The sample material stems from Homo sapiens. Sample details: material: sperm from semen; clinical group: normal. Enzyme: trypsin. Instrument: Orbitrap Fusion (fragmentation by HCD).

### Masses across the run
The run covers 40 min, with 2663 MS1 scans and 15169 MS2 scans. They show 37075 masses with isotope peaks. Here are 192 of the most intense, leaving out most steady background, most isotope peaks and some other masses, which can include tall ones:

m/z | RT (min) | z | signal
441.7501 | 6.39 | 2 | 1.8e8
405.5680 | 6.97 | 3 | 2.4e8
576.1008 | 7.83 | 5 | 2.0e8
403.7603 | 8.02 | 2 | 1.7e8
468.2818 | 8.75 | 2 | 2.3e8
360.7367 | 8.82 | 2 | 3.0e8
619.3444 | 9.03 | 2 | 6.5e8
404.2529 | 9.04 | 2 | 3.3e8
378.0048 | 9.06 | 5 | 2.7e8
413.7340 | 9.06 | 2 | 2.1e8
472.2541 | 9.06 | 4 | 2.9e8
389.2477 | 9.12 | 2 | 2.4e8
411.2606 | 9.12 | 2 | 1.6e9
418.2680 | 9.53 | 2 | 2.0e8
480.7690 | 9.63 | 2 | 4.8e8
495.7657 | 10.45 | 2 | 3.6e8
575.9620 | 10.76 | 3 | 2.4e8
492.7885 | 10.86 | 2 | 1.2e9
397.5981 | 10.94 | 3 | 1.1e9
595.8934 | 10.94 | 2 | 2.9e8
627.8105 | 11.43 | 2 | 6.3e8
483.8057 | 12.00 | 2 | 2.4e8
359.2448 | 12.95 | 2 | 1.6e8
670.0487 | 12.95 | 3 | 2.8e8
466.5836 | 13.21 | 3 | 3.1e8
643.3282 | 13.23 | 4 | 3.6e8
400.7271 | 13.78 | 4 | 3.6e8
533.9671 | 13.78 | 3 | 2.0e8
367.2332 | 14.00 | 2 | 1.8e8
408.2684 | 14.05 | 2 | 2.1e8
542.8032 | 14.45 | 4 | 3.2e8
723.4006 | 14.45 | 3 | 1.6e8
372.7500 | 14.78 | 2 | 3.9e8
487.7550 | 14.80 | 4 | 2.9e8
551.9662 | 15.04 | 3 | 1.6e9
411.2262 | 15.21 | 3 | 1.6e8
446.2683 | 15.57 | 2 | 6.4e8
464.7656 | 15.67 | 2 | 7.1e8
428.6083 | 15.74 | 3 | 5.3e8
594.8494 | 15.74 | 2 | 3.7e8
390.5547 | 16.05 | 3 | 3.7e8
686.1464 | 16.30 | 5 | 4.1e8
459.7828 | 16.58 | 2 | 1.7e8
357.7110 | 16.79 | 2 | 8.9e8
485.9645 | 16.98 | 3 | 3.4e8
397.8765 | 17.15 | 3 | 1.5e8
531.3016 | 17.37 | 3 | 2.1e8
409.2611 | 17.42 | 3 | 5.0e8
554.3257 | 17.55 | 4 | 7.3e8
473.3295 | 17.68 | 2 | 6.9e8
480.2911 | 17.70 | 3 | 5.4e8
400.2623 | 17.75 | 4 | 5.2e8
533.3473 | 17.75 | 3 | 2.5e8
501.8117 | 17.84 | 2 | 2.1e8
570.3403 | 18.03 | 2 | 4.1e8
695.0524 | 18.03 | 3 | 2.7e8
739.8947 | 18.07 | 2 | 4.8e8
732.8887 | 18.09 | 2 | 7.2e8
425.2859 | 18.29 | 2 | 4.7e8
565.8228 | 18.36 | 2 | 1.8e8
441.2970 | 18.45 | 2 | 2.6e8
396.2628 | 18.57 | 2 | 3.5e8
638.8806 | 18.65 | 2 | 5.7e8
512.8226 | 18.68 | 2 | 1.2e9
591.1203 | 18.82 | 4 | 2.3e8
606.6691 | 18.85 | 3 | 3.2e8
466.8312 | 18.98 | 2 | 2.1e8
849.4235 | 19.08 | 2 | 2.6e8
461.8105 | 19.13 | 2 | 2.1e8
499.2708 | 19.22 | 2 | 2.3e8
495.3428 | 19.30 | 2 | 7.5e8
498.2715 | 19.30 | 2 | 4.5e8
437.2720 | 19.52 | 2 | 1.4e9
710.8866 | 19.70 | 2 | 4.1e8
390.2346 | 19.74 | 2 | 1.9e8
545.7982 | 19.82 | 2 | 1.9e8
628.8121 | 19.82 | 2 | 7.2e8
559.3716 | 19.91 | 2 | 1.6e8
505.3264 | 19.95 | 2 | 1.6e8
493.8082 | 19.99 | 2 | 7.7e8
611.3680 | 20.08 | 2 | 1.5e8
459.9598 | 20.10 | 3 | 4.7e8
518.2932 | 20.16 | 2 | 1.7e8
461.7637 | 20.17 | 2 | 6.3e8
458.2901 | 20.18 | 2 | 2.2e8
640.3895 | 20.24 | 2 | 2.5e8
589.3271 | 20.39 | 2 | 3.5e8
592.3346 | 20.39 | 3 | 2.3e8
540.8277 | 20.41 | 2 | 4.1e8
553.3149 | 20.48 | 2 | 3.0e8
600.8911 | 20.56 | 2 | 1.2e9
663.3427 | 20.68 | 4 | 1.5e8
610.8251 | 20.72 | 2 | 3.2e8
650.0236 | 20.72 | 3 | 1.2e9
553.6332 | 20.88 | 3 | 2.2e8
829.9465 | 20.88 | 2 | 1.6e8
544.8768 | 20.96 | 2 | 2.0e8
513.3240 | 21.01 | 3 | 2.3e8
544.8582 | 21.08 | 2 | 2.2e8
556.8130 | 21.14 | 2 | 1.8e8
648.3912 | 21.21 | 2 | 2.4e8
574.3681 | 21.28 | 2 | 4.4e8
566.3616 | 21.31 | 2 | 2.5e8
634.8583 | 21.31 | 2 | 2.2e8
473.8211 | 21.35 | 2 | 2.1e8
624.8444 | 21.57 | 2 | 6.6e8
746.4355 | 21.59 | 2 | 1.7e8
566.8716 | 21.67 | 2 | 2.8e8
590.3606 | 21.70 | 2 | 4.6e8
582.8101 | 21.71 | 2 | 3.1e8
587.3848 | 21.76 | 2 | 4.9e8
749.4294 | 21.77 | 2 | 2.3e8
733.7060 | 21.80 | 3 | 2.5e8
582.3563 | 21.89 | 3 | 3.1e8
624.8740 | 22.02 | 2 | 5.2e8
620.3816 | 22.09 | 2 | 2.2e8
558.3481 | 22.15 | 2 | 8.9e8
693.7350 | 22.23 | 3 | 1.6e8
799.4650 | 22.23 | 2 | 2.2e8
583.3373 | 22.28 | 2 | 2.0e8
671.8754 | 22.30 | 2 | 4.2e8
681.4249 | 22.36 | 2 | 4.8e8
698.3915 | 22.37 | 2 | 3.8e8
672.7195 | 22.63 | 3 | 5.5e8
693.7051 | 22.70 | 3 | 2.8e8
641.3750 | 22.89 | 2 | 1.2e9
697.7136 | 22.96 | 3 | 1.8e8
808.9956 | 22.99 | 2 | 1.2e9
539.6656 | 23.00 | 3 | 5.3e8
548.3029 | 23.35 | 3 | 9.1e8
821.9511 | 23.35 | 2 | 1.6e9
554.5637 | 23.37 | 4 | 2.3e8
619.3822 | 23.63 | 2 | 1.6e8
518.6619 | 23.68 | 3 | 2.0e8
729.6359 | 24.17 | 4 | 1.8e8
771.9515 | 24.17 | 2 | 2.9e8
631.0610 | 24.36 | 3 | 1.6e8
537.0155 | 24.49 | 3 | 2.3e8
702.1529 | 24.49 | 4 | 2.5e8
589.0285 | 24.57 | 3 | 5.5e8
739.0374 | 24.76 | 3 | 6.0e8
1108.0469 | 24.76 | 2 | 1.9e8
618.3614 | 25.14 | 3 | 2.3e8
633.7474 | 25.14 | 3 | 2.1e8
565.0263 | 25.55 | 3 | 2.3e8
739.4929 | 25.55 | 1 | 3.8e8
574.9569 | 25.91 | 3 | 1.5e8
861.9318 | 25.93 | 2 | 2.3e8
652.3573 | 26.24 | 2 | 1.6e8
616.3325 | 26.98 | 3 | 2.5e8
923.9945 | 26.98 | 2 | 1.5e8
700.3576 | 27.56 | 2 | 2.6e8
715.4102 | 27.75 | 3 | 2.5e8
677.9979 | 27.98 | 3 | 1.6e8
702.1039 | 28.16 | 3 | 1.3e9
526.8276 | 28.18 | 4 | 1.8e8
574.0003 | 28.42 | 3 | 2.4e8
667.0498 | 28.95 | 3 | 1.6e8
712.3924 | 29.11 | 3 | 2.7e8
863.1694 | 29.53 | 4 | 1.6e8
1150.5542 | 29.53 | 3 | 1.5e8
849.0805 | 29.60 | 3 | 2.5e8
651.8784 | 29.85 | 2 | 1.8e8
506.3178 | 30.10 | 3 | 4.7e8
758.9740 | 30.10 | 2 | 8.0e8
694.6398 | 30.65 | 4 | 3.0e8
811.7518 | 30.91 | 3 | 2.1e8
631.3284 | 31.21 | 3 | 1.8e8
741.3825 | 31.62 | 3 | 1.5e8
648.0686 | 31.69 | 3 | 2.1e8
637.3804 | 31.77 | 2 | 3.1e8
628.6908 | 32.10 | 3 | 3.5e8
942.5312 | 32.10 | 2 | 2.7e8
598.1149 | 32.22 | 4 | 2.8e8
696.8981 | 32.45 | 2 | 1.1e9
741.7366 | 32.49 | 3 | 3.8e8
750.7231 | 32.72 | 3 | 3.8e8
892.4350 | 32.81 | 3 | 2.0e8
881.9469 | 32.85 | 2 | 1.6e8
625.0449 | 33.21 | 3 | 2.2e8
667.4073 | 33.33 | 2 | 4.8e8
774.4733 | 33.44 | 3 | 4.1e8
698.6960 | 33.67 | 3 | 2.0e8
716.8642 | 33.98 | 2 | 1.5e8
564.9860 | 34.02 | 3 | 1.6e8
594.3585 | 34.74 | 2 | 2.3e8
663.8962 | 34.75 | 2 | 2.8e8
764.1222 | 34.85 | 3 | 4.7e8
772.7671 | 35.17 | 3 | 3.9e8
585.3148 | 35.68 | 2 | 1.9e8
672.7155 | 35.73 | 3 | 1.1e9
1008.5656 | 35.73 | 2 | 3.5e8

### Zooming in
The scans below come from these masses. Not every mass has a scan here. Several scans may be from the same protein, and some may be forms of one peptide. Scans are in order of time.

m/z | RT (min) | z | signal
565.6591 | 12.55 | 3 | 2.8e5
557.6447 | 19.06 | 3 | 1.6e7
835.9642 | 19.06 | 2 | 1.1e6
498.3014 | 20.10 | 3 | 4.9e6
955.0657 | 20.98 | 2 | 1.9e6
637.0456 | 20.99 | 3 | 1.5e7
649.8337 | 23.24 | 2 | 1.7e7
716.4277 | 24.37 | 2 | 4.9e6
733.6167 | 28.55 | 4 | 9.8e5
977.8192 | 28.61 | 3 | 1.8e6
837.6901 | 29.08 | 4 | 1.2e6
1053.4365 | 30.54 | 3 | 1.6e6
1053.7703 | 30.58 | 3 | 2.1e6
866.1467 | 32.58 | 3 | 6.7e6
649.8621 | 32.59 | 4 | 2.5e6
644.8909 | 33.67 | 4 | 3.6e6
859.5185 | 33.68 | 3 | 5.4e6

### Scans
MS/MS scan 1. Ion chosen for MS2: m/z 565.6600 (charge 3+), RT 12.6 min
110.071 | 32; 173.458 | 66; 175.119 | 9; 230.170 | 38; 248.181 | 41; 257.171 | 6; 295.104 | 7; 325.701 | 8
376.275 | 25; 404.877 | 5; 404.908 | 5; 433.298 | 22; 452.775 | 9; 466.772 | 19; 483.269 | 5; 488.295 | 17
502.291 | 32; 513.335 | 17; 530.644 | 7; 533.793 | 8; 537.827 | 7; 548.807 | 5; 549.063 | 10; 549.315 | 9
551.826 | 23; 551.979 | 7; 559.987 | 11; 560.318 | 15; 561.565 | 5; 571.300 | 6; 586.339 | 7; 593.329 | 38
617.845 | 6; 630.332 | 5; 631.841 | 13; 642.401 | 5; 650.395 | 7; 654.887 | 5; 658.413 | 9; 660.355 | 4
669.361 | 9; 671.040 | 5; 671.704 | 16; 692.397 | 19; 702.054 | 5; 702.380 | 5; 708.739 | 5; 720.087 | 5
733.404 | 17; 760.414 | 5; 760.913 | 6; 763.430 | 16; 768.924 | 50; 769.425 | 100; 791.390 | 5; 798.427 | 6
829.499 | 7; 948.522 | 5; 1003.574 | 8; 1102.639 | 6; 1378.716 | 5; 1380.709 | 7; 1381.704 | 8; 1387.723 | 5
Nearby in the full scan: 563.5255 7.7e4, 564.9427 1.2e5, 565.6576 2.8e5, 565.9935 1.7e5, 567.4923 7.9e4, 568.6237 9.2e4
Best match: [TMT6plex]-K[TMT6plex]C[Carbamidomethyl]GQAVC[Carbamidomethyl]GK[TMT6plex]
Probability: 99%
Alternative assignments: none found
Protein: WD repeat and FYVE domain-containing protein 1 (WDFY1, Q8IWB7)
Interpreted peaks: 376.275 (y1); 433.298 (y2); 593.329 (y3); 692.397 (y4); 763.430 (y5); 948.522 (y7); 466.772 (b4²⁺); 1003.574 (b5); 502.291 (b5²⁺); 1102.639 (b6); 551.826 (b6²⁺); 631.841 (b7²⁺); 660.355 (b8²⁺); 559.987 (p-NH3³⁺); 230.170 (whole tag); 560.318 (p-NH3³⁺ 13C)

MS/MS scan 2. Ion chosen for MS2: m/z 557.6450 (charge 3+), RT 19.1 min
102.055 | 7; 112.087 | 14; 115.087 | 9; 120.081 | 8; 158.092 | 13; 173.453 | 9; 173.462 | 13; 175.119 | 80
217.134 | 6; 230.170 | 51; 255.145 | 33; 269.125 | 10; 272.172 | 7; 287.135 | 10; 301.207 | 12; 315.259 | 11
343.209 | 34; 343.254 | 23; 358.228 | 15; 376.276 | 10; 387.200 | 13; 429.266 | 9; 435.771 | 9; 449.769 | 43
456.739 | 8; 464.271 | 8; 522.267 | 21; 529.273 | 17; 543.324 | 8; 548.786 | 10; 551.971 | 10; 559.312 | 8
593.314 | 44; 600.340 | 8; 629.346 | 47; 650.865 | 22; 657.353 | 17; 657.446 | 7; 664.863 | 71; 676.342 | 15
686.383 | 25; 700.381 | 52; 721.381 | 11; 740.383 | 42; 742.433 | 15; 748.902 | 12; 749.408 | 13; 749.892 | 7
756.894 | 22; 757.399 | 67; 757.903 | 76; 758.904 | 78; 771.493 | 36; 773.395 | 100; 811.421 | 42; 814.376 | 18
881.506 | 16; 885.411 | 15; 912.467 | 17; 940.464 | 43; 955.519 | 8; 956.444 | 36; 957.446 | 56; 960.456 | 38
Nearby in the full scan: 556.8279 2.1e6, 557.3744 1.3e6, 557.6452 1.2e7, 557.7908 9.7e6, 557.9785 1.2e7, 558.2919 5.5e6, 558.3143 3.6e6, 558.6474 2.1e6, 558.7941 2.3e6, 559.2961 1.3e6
Best match: [TMT6plex]-QAEALRPFGEAPR
Probability: 99%
Alternative assignments: none found
Protein: Glypican-1 (GPC1, P35052)
Interpreted peaks: 175.119 (y1); 272.172 (y2); 343.209 (y3); 529.273 (y5); 676.342 (y6); 773.395 (y7); 387.200 (y7²⁺); 657.353 (y12²⁺); 358.228 (b1); 429.266 (b2); 629.346 (b4); 742.433 (b5); 449.769 (b6²⁺); 600.340 (b9²⁺); 664.863 (b10²⁺); 700.381 (b11²⁺); 748.902 (b12²⁺); 158.092 (y1-NH3); 255.145 (y2-NH3); 912.467 (y8-NH3); 456.739 (y8-NH3²⁺); 881.506 (b6-NH3); 551.971 (p-NH3³⁺); 102.055 (imm E); 112.087 (imm R-NH3); 120.081 (imm F); 230.170 (whole tag); 749.408 (b12²⁺ 13C)

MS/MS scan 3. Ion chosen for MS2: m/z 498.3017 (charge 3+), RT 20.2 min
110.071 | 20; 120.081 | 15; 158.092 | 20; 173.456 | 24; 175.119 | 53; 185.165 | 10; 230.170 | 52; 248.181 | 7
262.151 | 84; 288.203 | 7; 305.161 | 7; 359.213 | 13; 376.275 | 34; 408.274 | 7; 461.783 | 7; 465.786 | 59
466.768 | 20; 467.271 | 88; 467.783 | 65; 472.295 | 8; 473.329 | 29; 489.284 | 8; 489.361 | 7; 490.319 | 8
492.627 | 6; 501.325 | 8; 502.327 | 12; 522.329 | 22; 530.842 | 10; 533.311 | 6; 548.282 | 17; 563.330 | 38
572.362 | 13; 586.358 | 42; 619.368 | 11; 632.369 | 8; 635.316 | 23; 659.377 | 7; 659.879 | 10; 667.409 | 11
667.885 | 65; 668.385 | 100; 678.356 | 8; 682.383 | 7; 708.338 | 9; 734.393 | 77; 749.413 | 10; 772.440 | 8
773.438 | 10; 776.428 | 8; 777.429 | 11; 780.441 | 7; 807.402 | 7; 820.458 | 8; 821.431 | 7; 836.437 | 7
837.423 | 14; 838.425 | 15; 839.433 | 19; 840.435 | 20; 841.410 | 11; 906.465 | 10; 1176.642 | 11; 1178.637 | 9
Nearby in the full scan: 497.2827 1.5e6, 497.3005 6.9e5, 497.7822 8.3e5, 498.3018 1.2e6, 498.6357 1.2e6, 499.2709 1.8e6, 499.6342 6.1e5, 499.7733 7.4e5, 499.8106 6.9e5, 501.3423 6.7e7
Best match: [TMT6plex]-K[TMT6plex]VEDLQFR
Probability: 99%
Alternative assignments: none found
Protein: CAP-Gly domain-containing linker protein 1 (CLIP1, P30622) (or a close relative)
Interpreted peaks: 175.119 (y1); 563.330 (y4); 678.356 (y5); 807.402 (y6); 906.465 (y7); 408.274 (b3²⁺); 465.786 (b4²⁺); 522.329 (b5²⁺); 586.358 (b6²⁺); 158.092 (y1-NH3); 305.161 (y2-NH3); 492.627 (p-NH3³⁺); 120.081 (imm F); 230.170 (whole tag)

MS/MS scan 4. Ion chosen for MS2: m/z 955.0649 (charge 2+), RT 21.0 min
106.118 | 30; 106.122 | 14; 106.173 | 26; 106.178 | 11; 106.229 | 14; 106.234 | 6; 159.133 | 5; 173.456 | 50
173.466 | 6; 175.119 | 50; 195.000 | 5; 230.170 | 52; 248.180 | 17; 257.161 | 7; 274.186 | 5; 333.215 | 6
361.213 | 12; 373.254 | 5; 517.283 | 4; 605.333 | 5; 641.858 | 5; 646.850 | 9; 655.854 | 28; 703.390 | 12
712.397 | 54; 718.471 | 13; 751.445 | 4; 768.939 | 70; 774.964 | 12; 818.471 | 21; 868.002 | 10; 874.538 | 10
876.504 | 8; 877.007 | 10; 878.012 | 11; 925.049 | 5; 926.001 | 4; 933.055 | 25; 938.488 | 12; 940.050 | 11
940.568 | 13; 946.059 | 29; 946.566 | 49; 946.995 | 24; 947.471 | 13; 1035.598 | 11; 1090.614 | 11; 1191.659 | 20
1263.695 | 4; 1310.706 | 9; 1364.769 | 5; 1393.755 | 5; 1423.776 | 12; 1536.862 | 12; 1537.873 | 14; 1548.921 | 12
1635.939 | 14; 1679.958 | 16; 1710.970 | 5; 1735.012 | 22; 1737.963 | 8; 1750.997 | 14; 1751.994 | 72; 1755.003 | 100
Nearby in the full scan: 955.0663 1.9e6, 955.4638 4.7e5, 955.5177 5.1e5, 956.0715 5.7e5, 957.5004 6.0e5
Best match: [TMT6plex]-MK[TMT6plex]TSESSTILVVR
Probability: 99%
Alternative assignments: none found
Protein: Sperm protein associated with the nucleus on the X chromosome A (SPANXA1, Q9NS26) (or a close relative)
Interpreted peaks: 175.119 (y1); 274.186 (y2); 373.254 (y3); 874.538 (y8); 1090.614 (y10); 1191.659 (y11); 1548.921 (y12); 774.964 (y12²⁺); 361.213 (b1); 718.471 (b2); 1035.598 (b5); 605.333 (b7²⁺); 1310.706 (b8); 655.854 (b8²⁺); 1423.776 (b9); 712.397 (b9²⁺); 1536.862 (b10); 768.939 (b10²⁺); 1635.939 (b11); 818.471 (b11²⁺); 1735.012 (b12); 868.002 (b12²⁺); 257.161 (y2-NH3); 646.850 (b8-H2O²⁺); 703.390 (b9-H2O²⁺); 333.215 (a1); 946.059 (p-H2O²⁺); 230.170 (whole tag); 946.566 (p-H2O²⁺ 13C); 1537.873 (b10 13C)

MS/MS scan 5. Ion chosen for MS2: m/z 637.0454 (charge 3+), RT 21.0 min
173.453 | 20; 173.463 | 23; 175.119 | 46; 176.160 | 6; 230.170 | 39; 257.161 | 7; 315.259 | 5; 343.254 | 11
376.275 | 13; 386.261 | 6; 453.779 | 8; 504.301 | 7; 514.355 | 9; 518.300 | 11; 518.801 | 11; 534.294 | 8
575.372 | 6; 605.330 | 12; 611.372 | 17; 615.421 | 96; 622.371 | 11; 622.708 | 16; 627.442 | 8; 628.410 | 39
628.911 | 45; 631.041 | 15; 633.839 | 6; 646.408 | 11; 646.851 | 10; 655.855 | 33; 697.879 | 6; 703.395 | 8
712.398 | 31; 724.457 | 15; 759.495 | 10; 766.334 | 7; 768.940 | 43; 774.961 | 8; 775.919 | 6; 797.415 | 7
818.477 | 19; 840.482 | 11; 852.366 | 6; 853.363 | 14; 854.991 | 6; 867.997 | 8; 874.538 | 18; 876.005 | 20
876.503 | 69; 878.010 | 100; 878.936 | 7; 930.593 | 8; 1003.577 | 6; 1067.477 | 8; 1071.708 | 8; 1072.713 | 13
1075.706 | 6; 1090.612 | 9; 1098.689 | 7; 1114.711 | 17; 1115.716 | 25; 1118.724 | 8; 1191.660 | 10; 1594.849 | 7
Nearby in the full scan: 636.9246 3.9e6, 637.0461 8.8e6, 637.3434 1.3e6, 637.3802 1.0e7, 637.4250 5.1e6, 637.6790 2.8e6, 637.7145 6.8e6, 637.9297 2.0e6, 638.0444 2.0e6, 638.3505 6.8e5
Same neutral mass as scan 4, at another charge and at about the same time. Shared peaks include scan 4's b9²⁺, b10²⁺, b11²⁺, y1, y8, y10, y11 and y12²⁺.
Best match: [TMT6plex]-MK[TMT6plex]TSESSTILVVR
Probability: 99%
Alternative assignments: none found
Protein: Sperm protein associated with the nucleus on the X chromosome A (SPANXA1, Q9NS26) (or a close relative)
Interpreted peaks: 175.119 (y1); 874.538 (y8); 1003.577 (y9); 1090.612 (y10); 1191.660 (y11); 774.961 (y12²⁺); 453.779 (b4²⁺); 518.300 (b5²⁺); 605.330 (b7²⁺); 655.855 (b8²⁺); 712.398 (b9²⁺); 768.940 (b10²⁺); 818.477 (b11²⁺); 257.161 (y2-NH3); 646.851 (b8-H2O²⁺); 703.395 (b9-H2O²⁺); 631.041 (p-H2O³⁺); 230.170 (whole tag); 518.801 (b5²⁺ 13C)

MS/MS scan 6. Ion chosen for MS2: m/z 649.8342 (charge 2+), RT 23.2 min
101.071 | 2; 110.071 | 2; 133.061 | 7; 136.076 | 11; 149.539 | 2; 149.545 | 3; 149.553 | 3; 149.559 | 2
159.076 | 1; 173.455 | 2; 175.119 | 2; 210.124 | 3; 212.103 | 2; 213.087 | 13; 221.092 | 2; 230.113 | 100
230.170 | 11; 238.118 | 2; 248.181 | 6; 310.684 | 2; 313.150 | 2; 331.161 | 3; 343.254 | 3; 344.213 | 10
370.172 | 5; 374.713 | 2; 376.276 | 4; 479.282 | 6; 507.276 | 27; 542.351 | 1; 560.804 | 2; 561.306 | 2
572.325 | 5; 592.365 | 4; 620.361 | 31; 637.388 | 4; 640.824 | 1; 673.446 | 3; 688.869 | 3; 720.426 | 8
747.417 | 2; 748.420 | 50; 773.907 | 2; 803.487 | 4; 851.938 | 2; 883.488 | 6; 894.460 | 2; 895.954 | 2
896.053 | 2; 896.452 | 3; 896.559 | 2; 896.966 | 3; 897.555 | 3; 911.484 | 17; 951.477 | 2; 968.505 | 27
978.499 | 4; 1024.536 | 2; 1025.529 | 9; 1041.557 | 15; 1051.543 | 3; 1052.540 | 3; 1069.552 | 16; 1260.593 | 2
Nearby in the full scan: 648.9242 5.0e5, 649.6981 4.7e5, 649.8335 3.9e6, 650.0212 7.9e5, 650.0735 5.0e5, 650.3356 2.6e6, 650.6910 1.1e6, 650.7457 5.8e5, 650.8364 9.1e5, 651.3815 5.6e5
Best match: [TMT6plex]-NYLQYGTPN
Probability: 99%
Alternative assignments: none found
Protein: Beta-defensin 129 (DEFB129, Q9H1M3)
Interpreted peaks: 133.061 (y1); 230.113 (y2); 331.161 (y3); 344.213 (b1); 507.276 (b2); 620.361 (b3); 748.420 (b4); 911.484 (b5); 968.505 (b6); 1069.552 (b7); 212.103 (y2-H2O); 213.087 (y2-NH3); 313.150 (y3-H2O); 370.172 (y4-H2O); 894.460 (b5-NH3); 951.477 (b6-NH3); 1051.543 (b7-H2O); 479.282 (a2); 592.365 (a3); 720.426 (a4); 883.488 (a5); 1041.557 (a7); 640.824 (p-H2O²⁺); 159.076 (GT internal); 221.092 (YG internal); 101.071 (imm Q); 136.076 (imm Y); 230.170 (whole tag); 1052.540 (b7-H2O 13C)

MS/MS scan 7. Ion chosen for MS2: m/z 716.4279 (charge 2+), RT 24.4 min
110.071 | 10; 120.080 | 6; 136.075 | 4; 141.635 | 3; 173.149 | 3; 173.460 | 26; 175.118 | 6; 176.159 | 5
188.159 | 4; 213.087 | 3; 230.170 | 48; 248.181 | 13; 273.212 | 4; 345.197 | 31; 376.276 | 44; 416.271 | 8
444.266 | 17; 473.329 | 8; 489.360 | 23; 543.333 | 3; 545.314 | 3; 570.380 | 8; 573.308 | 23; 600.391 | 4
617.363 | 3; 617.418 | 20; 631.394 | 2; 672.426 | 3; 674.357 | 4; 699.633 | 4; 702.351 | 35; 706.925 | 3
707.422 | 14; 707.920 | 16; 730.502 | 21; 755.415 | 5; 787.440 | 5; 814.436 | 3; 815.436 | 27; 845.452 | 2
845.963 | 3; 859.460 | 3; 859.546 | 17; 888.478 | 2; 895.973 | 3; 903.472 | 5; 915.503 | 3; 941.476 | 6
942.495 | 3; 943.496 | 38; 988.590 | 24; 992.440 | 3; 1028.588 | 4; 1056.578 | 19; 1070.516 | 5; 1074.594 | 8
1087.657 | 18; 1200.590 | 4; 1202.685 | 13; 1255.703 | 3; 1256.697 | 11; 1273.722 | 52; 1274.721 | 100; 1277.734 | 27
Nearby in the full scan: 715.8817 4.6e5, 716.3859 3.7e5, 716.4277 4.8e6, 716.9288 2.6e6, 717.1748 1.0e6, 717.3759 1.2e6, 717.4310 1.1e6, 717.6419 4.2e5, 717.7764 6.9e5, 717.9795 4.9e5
Best match: [TMT6plex]-DVEELQLK[TMT6plex]
Probability: 99%
Alternative assignments: none found
Protein: CAP-Gly domain-containing linker protein 1 (CLIP1, P30622)
Interpreted peaks: 376.276 (y1); 489.360 (y2); 617.418 (y3); 730.502 (y4); 859.546 (y5); 988.590 (y6); 1087.657 (y7); 345.197 (b1); 444.266 (b2); 573.308 (b3); 702.351 (b4); 815.436 (b5); 943.496 (b6); 1056.578 (b7); 600.391 (y3-NH3); 416.271 (a2); 545.314 (a3); 674.357 (a4); 787.440 (a5); 915.503 (a6); 1028.588 (a7); 707.422 (p-H2O²⁺); 707.920 (p-NH3²⁺); 230.170 (whole tag)
Probably co-isolated: [TMT6plex]-LEAPDADELPK[TMT6plex]GEFDPGQDTYQHPPK[TMT6plex], charge 5, m/z 717.17; its peaks: 473.329 (y2); 543.333 (b3); 570.380 (y3); 755.415 (b5); 941.476 (b7); 1070.516 (b8)

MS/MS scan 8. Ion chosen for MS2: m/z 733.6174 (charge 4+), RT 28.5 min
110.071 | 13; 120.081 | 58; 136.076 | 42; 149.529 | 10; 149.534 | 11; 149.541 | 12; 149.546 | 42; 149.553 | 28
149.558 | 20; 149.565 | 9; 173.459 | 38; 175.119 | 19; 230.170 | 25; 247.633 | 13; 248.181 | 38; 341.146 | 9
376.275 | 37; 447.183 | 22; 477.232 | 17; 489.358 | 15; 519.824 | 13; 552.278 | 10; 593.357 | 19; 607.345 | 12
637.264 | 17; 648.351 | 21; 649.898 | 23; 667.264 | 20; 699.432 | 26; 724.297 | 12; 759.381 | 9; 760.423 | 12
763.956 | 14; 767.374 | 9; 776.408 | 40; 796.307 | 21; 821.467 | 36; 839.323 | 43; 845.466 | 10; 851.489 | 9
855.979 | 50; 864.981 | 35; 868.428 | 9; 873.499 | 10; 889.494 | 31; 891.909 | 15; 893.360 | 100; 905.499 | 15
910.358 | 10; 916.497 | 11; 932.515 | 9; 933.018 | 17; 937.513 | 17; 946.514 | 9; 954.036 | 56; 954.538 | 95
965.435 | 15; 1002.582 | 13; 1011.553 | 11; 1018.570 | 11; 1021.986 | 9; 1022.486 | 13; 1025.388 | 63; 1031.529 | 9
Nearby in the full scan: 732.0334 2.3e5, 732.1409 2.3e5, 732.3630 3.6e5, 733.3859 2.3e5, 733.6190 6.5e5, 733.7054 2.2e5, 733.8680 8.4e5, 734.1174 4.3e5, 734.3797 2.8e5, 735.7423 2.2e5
Best match: [TMT6plex]-SC[Carbamidomethyl]C[Carbamidomethyl]SDADPSTK[TMT6plex]DFLLQQTMLR
Probability: 99%
Alternative assignments: none found
Protein: Lactoylglutathione lyase (GLO1, Q04760)
Interpreted peaks: 175.119 (y1); 648.351 (y5); 776.408 (y6); 889.494 (y7); 1002.582 (y8); 905.499 (y13²⁺); 954.036 (y14²⁺); 1011.553 (y15²⁺); 477.232 (b2); 637.264 (b3); 724.297 (b4); 839.323 (b5); 910.358 (b6); 1025.388 (b7); 891.909 (b12²⁺); 965.435 (b13²⁺); 1021.986 (b14²⁺); 759.381 (y6-NH3); 120.081 (imm F); 230.170 (whole tag); 954.538 (y14²⁺ 13C); 1022.486 (b14²⁺ 13C)

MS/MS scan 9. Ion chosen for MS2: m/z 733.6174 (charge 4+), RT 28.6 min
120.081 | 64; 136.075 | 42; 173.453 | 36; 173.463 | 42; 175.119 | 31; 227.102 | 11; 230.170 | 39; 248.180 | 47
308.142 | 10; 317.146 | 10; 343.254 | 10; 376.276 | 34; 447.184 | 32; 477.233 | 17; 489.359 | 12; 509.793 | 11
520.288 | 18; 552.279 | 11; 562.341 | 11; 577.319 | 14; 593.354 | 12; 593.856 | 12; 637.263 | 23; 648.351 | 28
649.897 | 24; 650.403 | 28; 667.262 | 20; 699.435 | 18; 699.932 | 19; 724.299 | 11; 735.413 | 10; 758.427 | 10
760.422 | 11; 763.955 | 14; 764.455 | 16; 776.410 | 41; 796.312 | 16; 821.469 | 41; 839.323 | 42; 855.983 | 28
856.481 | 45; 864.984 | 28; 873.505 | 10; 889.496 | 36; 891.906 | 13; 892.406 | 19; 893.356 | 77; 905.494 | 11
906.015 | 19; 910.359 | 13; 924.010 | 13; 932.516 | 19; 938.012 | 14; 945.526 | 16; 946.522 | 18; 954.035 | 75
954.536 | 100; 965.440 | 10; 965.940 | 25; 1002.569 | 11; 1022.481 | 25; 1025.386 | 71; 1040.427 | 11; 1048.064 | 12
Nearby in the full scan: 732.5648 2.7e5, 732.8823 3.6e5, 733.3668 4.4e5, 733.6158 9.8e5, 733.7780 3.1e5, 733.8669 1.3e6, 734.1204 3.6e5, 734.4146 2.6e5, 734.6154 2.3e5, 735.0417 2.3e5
The same precursor as scan 8 and at about the same time. The peaks in common include that scan's b12²⁺, b13²⁺, y1, y5, y6, y7, y8 and y14²⁺.
Best match: [TMT6plex]-SC[Carbamidomethyl]C[Carbamidomethyl]SDADPSTK[TMT6plex]DFLLQQTMLR
Probability: 99%
Alternative assignments: none found
Protein: Lactoylglutathione lyase (GLO1, Q04760)
Interpreted peaks: 175.119 (y1); 520.288 (y4); 648.351 (y5); 776.410 (y6); 889.496 (y7); 1002.569 (y8); 954.035 (y14²⁺); 477.233 (b2); 637.263 (b3); 724.299 (b4); 839.323 (b5); 910.359 (b6); 1025.386 (b7); 891.906 (b12²⁺); 965.440 (b13²⁺); 945.526 (y14-NH3²⁺); 758.427 (PSTK[TMT6plex]D internal); 905.494 (PSTK[TMT6plex]DF internal); 120.081 (imm F); 230.170 (whole tag); 892.406 (b12²⁺ 13C); 954.536 (y14²⁺ 13C)

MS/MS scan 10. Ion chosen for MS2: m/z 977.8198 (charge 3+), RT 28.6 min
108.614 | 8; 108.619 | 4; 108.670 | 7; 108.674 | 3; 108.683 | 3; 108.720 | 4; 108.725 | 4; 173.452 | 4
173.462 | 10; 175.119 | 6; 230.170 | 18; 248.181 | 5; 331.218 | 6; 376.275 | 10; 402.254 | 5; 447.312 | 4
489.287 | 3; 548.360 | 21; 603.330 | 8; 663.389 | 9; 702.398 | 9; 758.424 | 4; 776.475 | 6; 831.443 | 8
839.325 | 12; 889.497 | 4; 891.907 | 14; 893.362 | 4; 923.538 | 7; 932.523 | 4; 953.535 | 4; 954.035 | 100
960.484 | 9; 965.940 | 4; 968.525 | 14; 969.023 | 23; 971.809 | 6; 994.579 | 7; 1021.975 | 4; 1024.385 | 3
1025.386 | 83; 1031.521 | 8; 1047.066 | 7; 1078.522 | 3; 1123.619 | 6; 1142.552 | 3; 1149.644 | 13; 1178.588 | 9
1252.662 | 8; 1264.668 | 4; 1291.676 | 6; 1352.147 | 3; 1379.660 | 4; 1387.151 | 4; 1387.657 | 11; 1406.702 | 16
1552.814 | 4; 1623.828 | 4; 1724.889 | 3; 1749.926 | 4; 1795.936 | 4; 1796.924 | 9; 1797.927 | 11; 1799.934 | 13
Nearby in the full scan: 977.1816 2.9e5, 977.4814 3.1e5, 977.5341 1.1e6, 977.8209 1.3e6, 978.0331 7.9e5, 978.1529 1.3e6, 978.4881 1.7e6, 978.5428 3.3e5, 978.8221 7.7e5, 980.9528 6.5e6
Same neutral mass as scan 8, in a different charge state and at about the same time. The peaks in common include that scan's b5, b7, b12²⁺, b14²⁺, y1, y7 and y14²⁺.
Best match: [TMT6plex]-SC[Carbamidomethyl]C[Carbamidomethyl]SDADPSTK[TMT6plex]DFLLQQTMLR
Probability: 90%
Alternative assignments: none found
Protein: Lactoylglutathione lyase (GLO1, Q04760)
Interpreted peaks: 175.119 (y1); 889.497 (y7); 1149.644 (y9); 1264.668 (y10); 954.035 (y14²⁺); 1047.066 (y16²⁺); 839.325 (b5); 1025.386 (b7); 891.907 (b12²⁺); 1021.975 (b14²⁺); 1078.522 (b15²⁺); 1142.552 (b16²⁺); 971.809 (p-H2O³⁺); 758.424 (PSTK[TMT6plex]D internal); 230.170 (whole tag)

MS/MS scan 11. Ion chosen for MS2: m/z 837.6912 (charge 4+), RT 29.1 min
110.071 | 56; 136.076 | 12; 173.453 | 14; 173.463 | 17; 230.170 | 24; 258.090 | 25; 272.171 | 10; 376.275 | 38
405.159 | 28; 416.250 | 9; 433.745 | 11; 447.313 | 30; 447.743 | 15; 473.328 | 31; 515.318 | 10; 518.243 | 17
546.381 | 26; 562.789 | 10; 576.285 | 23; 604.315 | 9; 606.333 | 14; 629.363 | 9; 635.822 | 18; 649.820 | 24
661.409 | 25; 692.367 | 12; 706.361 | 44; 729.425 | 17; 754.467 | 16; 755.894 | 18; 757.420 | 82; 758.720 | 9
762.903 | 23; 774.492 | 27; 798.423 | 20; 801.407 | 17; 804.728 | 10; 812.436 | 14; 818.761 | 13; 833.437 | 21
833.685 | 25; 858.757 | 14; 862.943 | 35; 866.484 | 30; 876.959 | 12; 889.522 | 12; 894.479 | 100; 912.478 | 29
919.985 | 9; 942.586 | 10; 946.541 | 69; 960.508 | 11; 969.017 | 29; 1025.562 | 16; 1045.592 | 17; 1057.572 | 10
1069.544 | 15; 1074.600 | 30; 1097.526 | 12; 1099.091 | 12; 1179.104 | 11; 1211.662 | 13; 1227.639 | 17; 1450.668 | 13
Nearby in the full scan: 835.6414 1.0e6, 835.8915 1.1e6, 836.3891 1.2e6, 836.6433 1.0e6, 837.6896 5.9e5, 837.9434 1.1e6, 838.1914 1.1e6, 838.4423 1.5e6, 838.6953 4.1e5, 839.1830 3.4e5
Best match: [TMT6plex]-WVGGQHPC[Carbamidomethyl]FIIAEIGQNHQGDLDVAK[TMT6plex]
Probability: 99%
Alternative assignments: none found
Protein: N-acetylneuraminate-9-phosphate synthase (NANS, Q9NR45)
Interpreted peaks: 376.275 (y1); 447.313 (y2); 546.381 (y3); 661.409 (y4); 774.492 (y5); 889.522 (y6); 946.541 (y7); 1074.600 (y8); 1211.662 (y9); 606.333 (y9²⁺); 755.894 (y12²⁺); 812.436 (y13²⁺); 876.959 (y14²⁺); 912.478 (y15²⁺); 969.017 (y16²⁺); 1025.562 (y17²⁺); 1099.091 (y18²⁺); 1179.104 (y19²⁺); 1227.639 (y20²⁺); 818.761 (y20³⁺); 416.250 (b1); 515.318 (b2); 629.363 (b4); 757.420 (b5); 894.479 (b6); 447.743 (b6²⁺); 576.285 (b8²⁺); 649.820 (b9²⁺); 706.361 (b10²⁺); 762.903 (b11²⁺); 798.423 (b12²⁺); 862.943 (b13²⁺); 758.720 (b18³⁺); 801.407 (b19³⁺); 858.757 (b21³⁺); 1057.572 (y8-NH3); 960.508 (y16-NH3²⁺); 729.425 (a5); 866.484 (a6); 833.437 (p-NH3⁴⁺); 258.090 (PC[Carbamidomethyl] internal); 405.159 (PC[Carbamidomethyl]F internal); 518.243 (PC[Carbamidomethyl]FI internal); 110.071 (imm H); 230.170 (whole tag); 833.685 (p-NH3⁴⁺ 13C)

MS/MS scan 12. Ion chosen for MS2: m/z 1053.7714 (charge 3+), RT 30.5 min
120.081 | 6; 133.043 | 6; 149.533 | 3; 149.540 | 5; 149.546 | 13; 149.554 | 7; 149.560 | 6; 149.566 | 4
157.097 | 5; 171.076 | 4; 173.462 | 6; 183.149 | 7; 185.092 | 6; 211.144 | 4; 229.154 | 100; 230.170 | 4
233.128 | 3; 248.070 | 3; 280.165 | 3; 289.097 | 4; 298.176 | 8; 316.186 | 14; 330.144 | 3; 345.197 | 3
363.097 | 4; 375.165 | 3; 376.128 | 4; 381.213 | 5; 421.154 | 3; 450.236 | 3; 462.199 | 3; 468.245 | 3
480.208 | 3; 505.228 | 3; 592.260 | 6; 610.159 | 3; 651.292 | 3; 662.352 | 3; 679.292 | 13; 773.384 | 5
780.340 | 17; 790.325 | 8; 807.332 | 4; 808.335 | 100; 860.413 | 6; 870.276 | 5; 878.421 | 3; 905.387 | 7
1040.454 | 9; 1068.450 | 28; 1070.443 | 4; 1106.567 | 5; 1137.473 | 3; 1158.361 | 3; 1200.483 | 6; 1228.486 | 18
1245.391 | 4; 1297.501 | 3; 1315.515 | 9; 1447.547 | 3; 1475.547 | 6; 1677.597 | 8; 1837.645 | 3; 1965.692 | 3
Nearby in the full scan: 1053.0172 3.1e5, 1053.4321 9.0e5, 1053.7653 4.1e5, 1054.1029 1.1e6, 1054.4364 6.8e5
Best match: [TMT6plex]-DC[Carbamidomethyl]SSEPYC[Carbamidomethyl]SC[Carbamidomethyl]SDC[Carbamidomethyl]QSPLSTSGFTSPI via the M+1 peak
Probability: 99%
Alternative assignments: none found
Protein: Transmembrane and coiled-coil domain-containing protein 2 (TMCO2, Q7Z6W1)
Interpreted peaks: 229.154 (y2); 316.186 (y3); 1106.567 (y11); 345.197 (b1); 505.228 (b2); 592.260 (b3); 679.292 (b4); 808.335 (b5); 905.387 (b6); 1068.450 (b7); 1228.486 (b8); 1315.515 (b9); 1475.547 (b10); 1677.597 (b12); 1837.645 (b13); 1965.692 (b14); 211.144 (y2-H2O); 298.176 (y3-H2O); 878.421 (y9-H2O); 790.325 (b5-H2O); 1297.501 (b9-H2O); 780.340 (a5); 1040.454 (a7); 1200.483 (a8); 1447.547 (a10); 157.097 (SP-CO internal); 185.092 (SP internal); 248.070 (C[Carbamidomethyl]S internal); 289.097 (C[Carbamidomethyl]Q internal); 363.097 (C[Carbamidomethyl]SD internal); 376.128 (C[Carbamidomethyl]QS internal); 421.154 (PYC[Carbamidomethyl] internal); 120.081 (imm F); 133.043 (imm C(cam)); 230.170 (whole tag)

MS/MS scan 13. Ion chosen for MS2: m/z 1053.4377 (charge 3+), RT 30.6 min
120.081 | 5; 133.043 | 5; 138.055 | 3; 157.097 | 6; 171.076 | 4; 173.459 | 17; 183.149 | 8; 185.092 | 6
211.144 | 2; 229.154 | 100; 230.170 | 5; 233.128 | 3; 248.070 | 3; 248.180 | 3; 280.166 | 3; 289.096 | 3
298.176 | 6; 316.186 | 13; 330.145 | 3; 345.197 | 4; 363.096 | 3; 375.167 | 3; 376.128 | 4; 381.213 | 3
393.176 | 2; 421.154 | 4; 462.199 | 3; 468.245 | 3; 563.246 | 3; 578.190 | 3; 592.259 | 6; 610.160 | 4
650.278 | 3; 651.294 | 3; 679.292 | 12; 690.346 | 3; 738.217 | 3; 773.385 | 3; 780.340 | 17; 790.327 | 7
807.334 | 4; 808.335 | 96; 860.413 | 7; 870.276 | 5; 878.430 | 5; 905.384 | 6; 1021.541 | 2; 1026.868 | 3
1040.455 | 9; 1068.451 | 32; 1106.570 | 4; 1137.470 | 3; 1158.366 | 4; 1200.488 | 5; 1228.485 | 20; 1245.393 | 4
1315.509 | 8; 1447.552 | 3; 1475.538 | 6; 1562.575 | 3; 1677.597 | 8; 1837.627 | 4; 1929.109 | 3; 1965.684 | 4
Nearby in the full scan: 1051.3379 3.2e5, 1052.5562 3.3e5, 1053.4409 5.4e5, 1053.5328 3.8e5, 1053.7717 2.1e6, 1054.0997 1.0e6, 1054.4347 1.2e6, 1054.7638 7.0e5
Best match: [TMT6plex]-DC[Carbamidomethyl]SSEPYC[Carbamidomethyl]SC[Carbamidomethyl]SDC[Carbamidomethyl]QSPLSTSGFTSPI
Probability: 99%
Alternative assignments: none found
Protein: Transmembrane and coiled-coil domain-containing protein 2 (TMCO2, Q7Z6W1)
Interpreted peaks: 229.154 (y2); 316.186 (y3); 1106.570 (y11); 345.197 (b1); 592.259 (b3); 679.292 (b4); 808.335 (b5); 905.384 (b6); 1068.451 (b7); 1228.485 (b8); 1315.509 (b9); 1475.538 (b10); 1562.575 (b11); 1677.597 (b12); 1837.627 (b13); 1965.684 (b14); 211.144 (y2-H2O); 298.176 (y3-H2O); 690.346 (y7-H2O); 878.430 (y9-H2O); 790.327 (b5-H2O); 651.294 (a4); 780.340 (a5); 1040.455 (a7); 1200.488 (a8); 1447.552 (a10); 157.097 (SP-CO internal); 185.092 (SP internal); 248.070 (C[Carbamidomethyl]S internal); 289.096 (C[Carbamidomethyl]Q internal); 363.096 (C[Carbamidomethyl]SD internal); 376.128 (C[Carbamidomethyl]QS internal); 393.176 (TSGF internal); 421.154 (PYC[Carbamidomethyl] internal); 120.081 (imm F); 133.043 (imm C(cam)); 230.170 (whole tag)

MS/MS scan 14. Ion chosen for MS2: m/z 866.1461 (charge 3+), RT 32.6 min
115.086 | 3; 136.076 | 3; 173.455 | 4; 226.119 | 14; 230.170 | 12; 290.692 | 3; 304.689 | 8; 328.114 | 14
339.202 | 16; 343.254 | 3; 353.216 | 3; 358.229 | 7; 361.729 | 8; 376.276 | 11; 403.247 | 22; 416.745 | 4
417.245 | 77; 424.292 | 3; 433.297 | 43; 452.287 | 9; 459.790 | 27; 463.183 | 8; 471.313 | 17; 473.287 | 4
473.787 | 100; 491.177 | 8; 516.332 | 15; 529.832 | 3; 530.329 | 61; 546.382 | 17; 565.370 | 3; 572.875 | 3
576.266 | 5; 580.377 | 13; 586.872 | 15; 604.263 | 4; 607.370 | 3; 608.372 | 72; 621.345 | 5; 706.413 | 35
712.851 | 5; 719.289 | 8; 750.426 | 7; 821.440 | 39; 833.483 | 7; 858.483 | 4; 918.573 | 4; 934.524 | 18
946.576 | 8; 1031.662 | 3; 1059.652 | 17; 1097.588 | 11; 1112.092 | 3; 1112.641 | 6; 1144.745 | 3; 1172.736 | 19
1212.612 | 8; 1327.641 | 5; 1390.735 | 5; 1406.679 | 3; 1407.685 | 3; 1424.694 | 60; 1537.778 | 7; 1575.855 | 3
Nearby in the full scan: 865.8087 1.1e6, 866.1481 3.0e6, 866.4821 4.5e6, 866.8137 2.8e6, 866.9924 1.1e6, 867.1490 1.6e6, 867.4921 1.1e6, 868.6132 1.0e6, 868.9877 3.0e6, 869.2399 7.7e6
Best match: [TMT6plex]-QLHPQLLLPDDYLDC[Carbamidomethyl]LGK[TMT6plex]
Probability: 99%
Alternative assignments: none found
Protein: Glypican-1 (GPC1, P35052)
Interpreted peaks: 376.276 (y1); 433.297 (y2); 546.382 (y3); 706.413 (y4); 821.440 (y5); 934.524 (y6); 1097.588 (y7); 1212.612 (y8); 1327.641 (y9); 1424.694 (y10); 712.851 (y10²⁺); 1537.778 (y11); 358.229 (b1); 471.313 (b2); 608.372 (b3); 304.689 (b3²⁺); 353.216 (b4²⁺); 833.483 (b5); 417.245 (b5²⁺); 946.576 (b6); 473.787 (b6²⁺); 1059.652 (b7); 530.329 (b7²⁺); 1172.736 (b8); 586.872 (b8²⁺); 750.426 (b11²⁺); 1406.679 (y10-H2O); 580.377 (a3); 918.573 (a6); 1031.662 (a7); 1144.745 (a8); 226.119 (PQ internal); 328.114 (PDD internal); 339.202 (PQL internal); 452.287 (PQLL internal); 491.177 (PDDY internal); 565.370 (PQLLL internal); 604.263 (PDDYL internal); 719.289 (PDDYLD internal); 136.076 (imm Y); 230.170 (whole tag); 1407.685 (y10-H2O 13C)

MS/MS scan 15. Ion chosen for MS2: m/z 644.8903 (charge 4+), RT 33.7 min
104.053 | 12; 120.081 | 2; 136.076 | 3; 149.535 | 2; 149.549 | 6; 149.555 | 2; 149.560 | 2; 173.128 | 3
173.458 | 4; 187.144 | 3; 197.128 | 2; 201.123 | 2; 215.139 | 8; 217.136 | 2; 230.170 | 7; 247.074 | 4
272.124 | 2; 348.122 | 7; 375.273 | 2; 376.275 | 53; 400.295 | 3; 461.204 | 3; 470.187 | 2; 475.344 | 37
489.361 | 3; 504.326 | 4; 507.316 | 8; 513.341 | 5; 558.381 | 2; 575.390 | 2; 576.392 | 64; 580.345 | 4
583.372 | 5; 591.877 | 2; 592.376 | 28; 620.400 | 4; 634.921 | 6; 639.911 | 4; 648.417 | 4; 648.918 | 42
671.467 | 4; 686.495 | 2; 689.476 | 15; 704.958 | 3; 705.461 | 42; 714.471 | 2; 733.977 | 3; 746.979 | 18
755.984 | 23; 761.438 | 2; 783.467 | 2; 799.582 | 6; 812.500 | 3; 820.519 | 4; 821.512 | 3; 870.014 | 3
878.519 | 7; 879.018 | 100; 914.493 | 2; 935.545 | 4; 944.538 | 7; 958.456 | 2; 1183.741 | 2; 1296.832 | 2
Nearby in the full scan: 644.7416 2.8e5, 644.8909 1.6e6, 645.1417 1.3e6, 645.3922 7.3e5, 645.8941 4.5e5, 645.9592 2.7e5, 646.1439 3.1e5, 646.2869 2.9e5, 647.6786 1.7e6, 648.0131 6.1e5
Best match: [TMT6plex]-VK[TMT6plex]IPEGTILTMDMLTVK[TMT6plex]
Probability: 99%
Alternative assignments: none found
Protein: N-acetylneuraminate-9-phosphate synthase (NANS, Q9NR45)
Interpreted peaks: 376.275 (y1); 475.344 (y2); 576.392 (y3); 689.476 (y4); 820.519 (y5); 935.545 (y6); 686.495 (b2); 799.582 (b3); 400.295 (b3²⁺); 513.341 (b5²⁺); 1183.741 (b7); 592.376 (b7²⁺); 1296.832 (b8); 648.918 (b8²⁺); 705.461 (b9²⁺); 755.984 (b10²⁺); 821.512 (b11²⁺); 879.018 (b12²⁺); 944.538 (b13²⁺); 558.381 (y3-H2O); 671.467 (y4-H2O); 583.372 (b7-H2O²⁺); 639.911 (b8-H2O²⁺); 746.979 (b10-H2O²⁺); 812.500 (b11-H2O²⁺); 870.014 (b12-H2O²⁺); 173.128 (TV-CO internal); 187.144 (TI-CO internal); 197.128 (TI-H2O internal); 201.123 (TV internal); 215.139 (TI internal); 247.074 (MD internal); 348.122 (TMD internal); 461.204 (LTMD internal); 104.053 (imm M); 230.170 (whole tag)

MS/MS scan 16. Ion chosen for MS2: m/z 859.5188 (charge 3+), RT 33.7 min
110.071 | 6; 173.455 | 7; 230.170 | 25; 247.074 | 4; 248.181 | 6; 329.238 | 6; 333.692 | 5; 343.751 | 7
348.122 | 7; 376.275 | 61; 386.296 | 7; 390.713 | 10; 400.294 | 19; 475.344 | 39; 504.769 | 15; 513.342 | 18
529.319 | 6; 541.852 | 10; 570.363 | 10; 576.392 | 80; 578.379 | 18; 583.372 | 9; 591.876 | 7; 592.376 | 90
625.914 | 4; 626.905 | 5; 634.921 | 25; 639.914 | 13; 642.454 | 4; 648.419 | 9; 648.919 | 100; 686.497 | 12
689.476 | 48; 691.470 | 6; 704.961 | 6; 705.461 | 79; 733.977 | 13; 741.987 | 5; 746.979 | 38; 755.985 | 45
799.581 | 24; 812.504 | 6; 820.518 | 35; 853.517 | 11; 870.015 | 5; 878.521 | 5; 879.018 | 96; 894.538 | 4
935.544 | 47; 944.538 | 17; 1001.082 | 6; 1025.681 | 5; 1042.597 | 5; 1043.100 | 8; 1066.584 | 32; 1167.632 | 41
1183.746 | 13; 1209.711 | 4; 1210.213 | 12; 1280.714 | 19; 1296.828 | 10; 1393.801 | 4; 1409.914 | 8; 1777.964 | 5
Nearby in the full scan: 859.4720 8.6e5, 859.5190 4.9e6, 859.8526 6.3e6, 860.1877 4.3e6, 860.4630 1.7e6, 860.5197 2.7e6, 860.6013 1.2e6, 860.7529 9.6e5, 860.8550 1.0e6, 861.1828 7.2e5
The same neutral mass as scan 15, at another charge and at about the same time. Recurring here: that scan's b12²⁺, b13²⁺, y1, y2, y3, y4, y5 and y6.
Best match: [TMT6plex]-VK[TMT6plex]IPEGTILTMDMLTVK[TMT6plex]
Probability: 99%
Alternative assignments: none found
Protein: N-acetylneuraminate-9-phosphate synthase (NANS, Q9NR45)
Interpreted peaks: 376.275 (y1); 475.344 (y2); 576.392 (y3); 689.476 (y4); 820.518 (y5); 935.544 (y6); 1066.584 (y7); 1167.632 (y8); 1280.714 (y9); 1393.801 (y10); 1777.964 (y14); 329.238 (b1); 686.497 (b2); 343.751 (b2²⁺); 799.581 (b3); 400.294 (b3²⁺); 1025.681 (b5); 513.342 (b5²⁺); 541.852 (b6²⁺); 1183.746 (b7); 592.376 (b7²⁺); 1296.828 (b8); 648.919 (b8²⁺); 1409.914 (b9); 705.461 (b9²⁺); 755.985 (b10²⁺); 879.018 (b12²⁺); 944.538 (b13²⁺); 1001.082 (b14²⁺); 583.372 (b7-H2O²⁺); 639.914 (b8-H2O²⁺); 746.979 (b10-H2O²⁺); 812.504 (b11-H2O²⁺); 870.015 (b12-H2O²⁺); 1042.597 (b15-H2O²⁺); 1043.100 (b15-NH3²⁺); 853.517 (p-H2O³⁺); 247.074 (MD internal); 348.122 (TMD internal); 230.170 (whole tag)

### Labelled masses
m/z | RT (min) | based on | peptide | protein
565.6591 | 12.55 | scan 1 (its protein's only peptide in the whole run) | [TMT6plex]-K[TMT6plex]C[Carbamidomethyl]GQAVC[Carbamidomethyl]GK[TMT6plex] | WDFY1 (rests on one peptide)
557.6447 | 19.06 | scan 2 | [TMT6plex]-QAEALRPFGEAPR | GPC1
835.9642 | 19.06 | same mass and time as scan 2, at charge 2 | [TMT6plex]-QAEALRPFGEAPR | GPC1
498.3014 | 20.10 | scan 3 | [TMT6plex]-K[TMT6plex]VEDLQFR | CLIP1 (or a close relative)
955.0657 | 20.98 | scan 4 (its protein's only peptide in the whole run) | [TMT6plex]-MK[TMT6plex]TSESSTILVVR | SPANXA1 (or a close relative) (rests on one peptide)
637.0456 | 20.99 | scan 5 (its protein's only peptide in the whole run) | [TMT6plex]-MK[TMT6plex]TSESSTILVVR | SPANXA1 (or a close relative) (rests on one peptide)
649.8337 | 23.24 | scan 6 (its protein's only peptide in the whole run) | [TMT6plex]-NYLQYGTPN | DEFB129 (rests on one peptide)
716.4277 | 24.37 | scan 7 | [TMT6plex]-DVEELQLK[TMT6plex] | CLIP1
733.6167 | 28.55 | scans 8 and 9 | [TMT6plex]-SC[Carbamidomethyl]C[Carbamidomethyl]SDADPSTK[TMT6plex]DFLLQQTMLR | GLO1
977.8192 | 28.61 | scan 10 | [TMT6plex]-SC[Carbamidomethyl]C[Carbamidomethyl]SDADPSTK[TMT6plex]DFLLQQTMLR | GLO1
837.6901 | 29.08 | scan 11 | [TMT6plex]-WVGGQHPC[Carbamidomethyl]FIIAEIGQNHQGDLDVAK[TMT6plex] | NANS
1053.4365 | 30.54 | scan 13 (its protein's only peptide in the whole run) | [TMT6plex]-DC[Carbamidomethyl]SSEPYC[Carbamidomethyl]SC[Carbamidomethyl]SDC[Carbamidomethyl]QSPLSTSGFTSPI | TMCO2 (rests on one peptide)
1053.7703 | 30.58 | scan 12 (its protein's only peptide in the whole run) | [TMT6plex]-DC[Carbamidomethyl]SSEPYC[Carbamidomethyl]SC[Carbamidomethyl]SDC[Carbamidomethyl]QSPLSTSGFTSPI via the M+1 peak | TMCO2 (rests on one peptide)
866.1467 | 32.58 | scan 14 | [TMT6plex]-QLHPQLLLPDDYLDC[Carbamidomethyl]LGK[TMT6plex] | GPC1
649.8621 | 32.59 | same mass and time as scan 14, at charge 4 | [TMT6plex]-QLHPQLLLPDDYLDC[Carbamidomethyl]LGK[TMT6plex] | GPC1
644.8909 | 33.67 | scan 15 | [TMT6plex]-VK[TMT6plex]IPEGTILTMDMLTVK[TMT6plex] | NANS
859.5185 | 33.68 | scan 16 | [TMT6plex]-VK[TMT6plex]IPEGTILTMDMLTVK[TMT6plex] | NANS

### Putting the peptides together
- Scans 2 and 14: 2 peptides of Glypican-1 (GPC1, P35052). These scans cover residues 177-207 of its 558 residues.
- Scans 3 and 7: 2 peptides of CAP-Gly domain-containing linker protein 1 (CLIP1, P30622). These scans cover residues 437-444 and 957-964 of its 1438 residues. 1 of the peptides could also come from a close relative.
- Scans 11, 15 and 16: 2 peptides of N-acetylneuraminate-9-phosphate synthase (NANS, Q9NR45). These scans cover residues 12-37 and 299-315 of its 359 residues.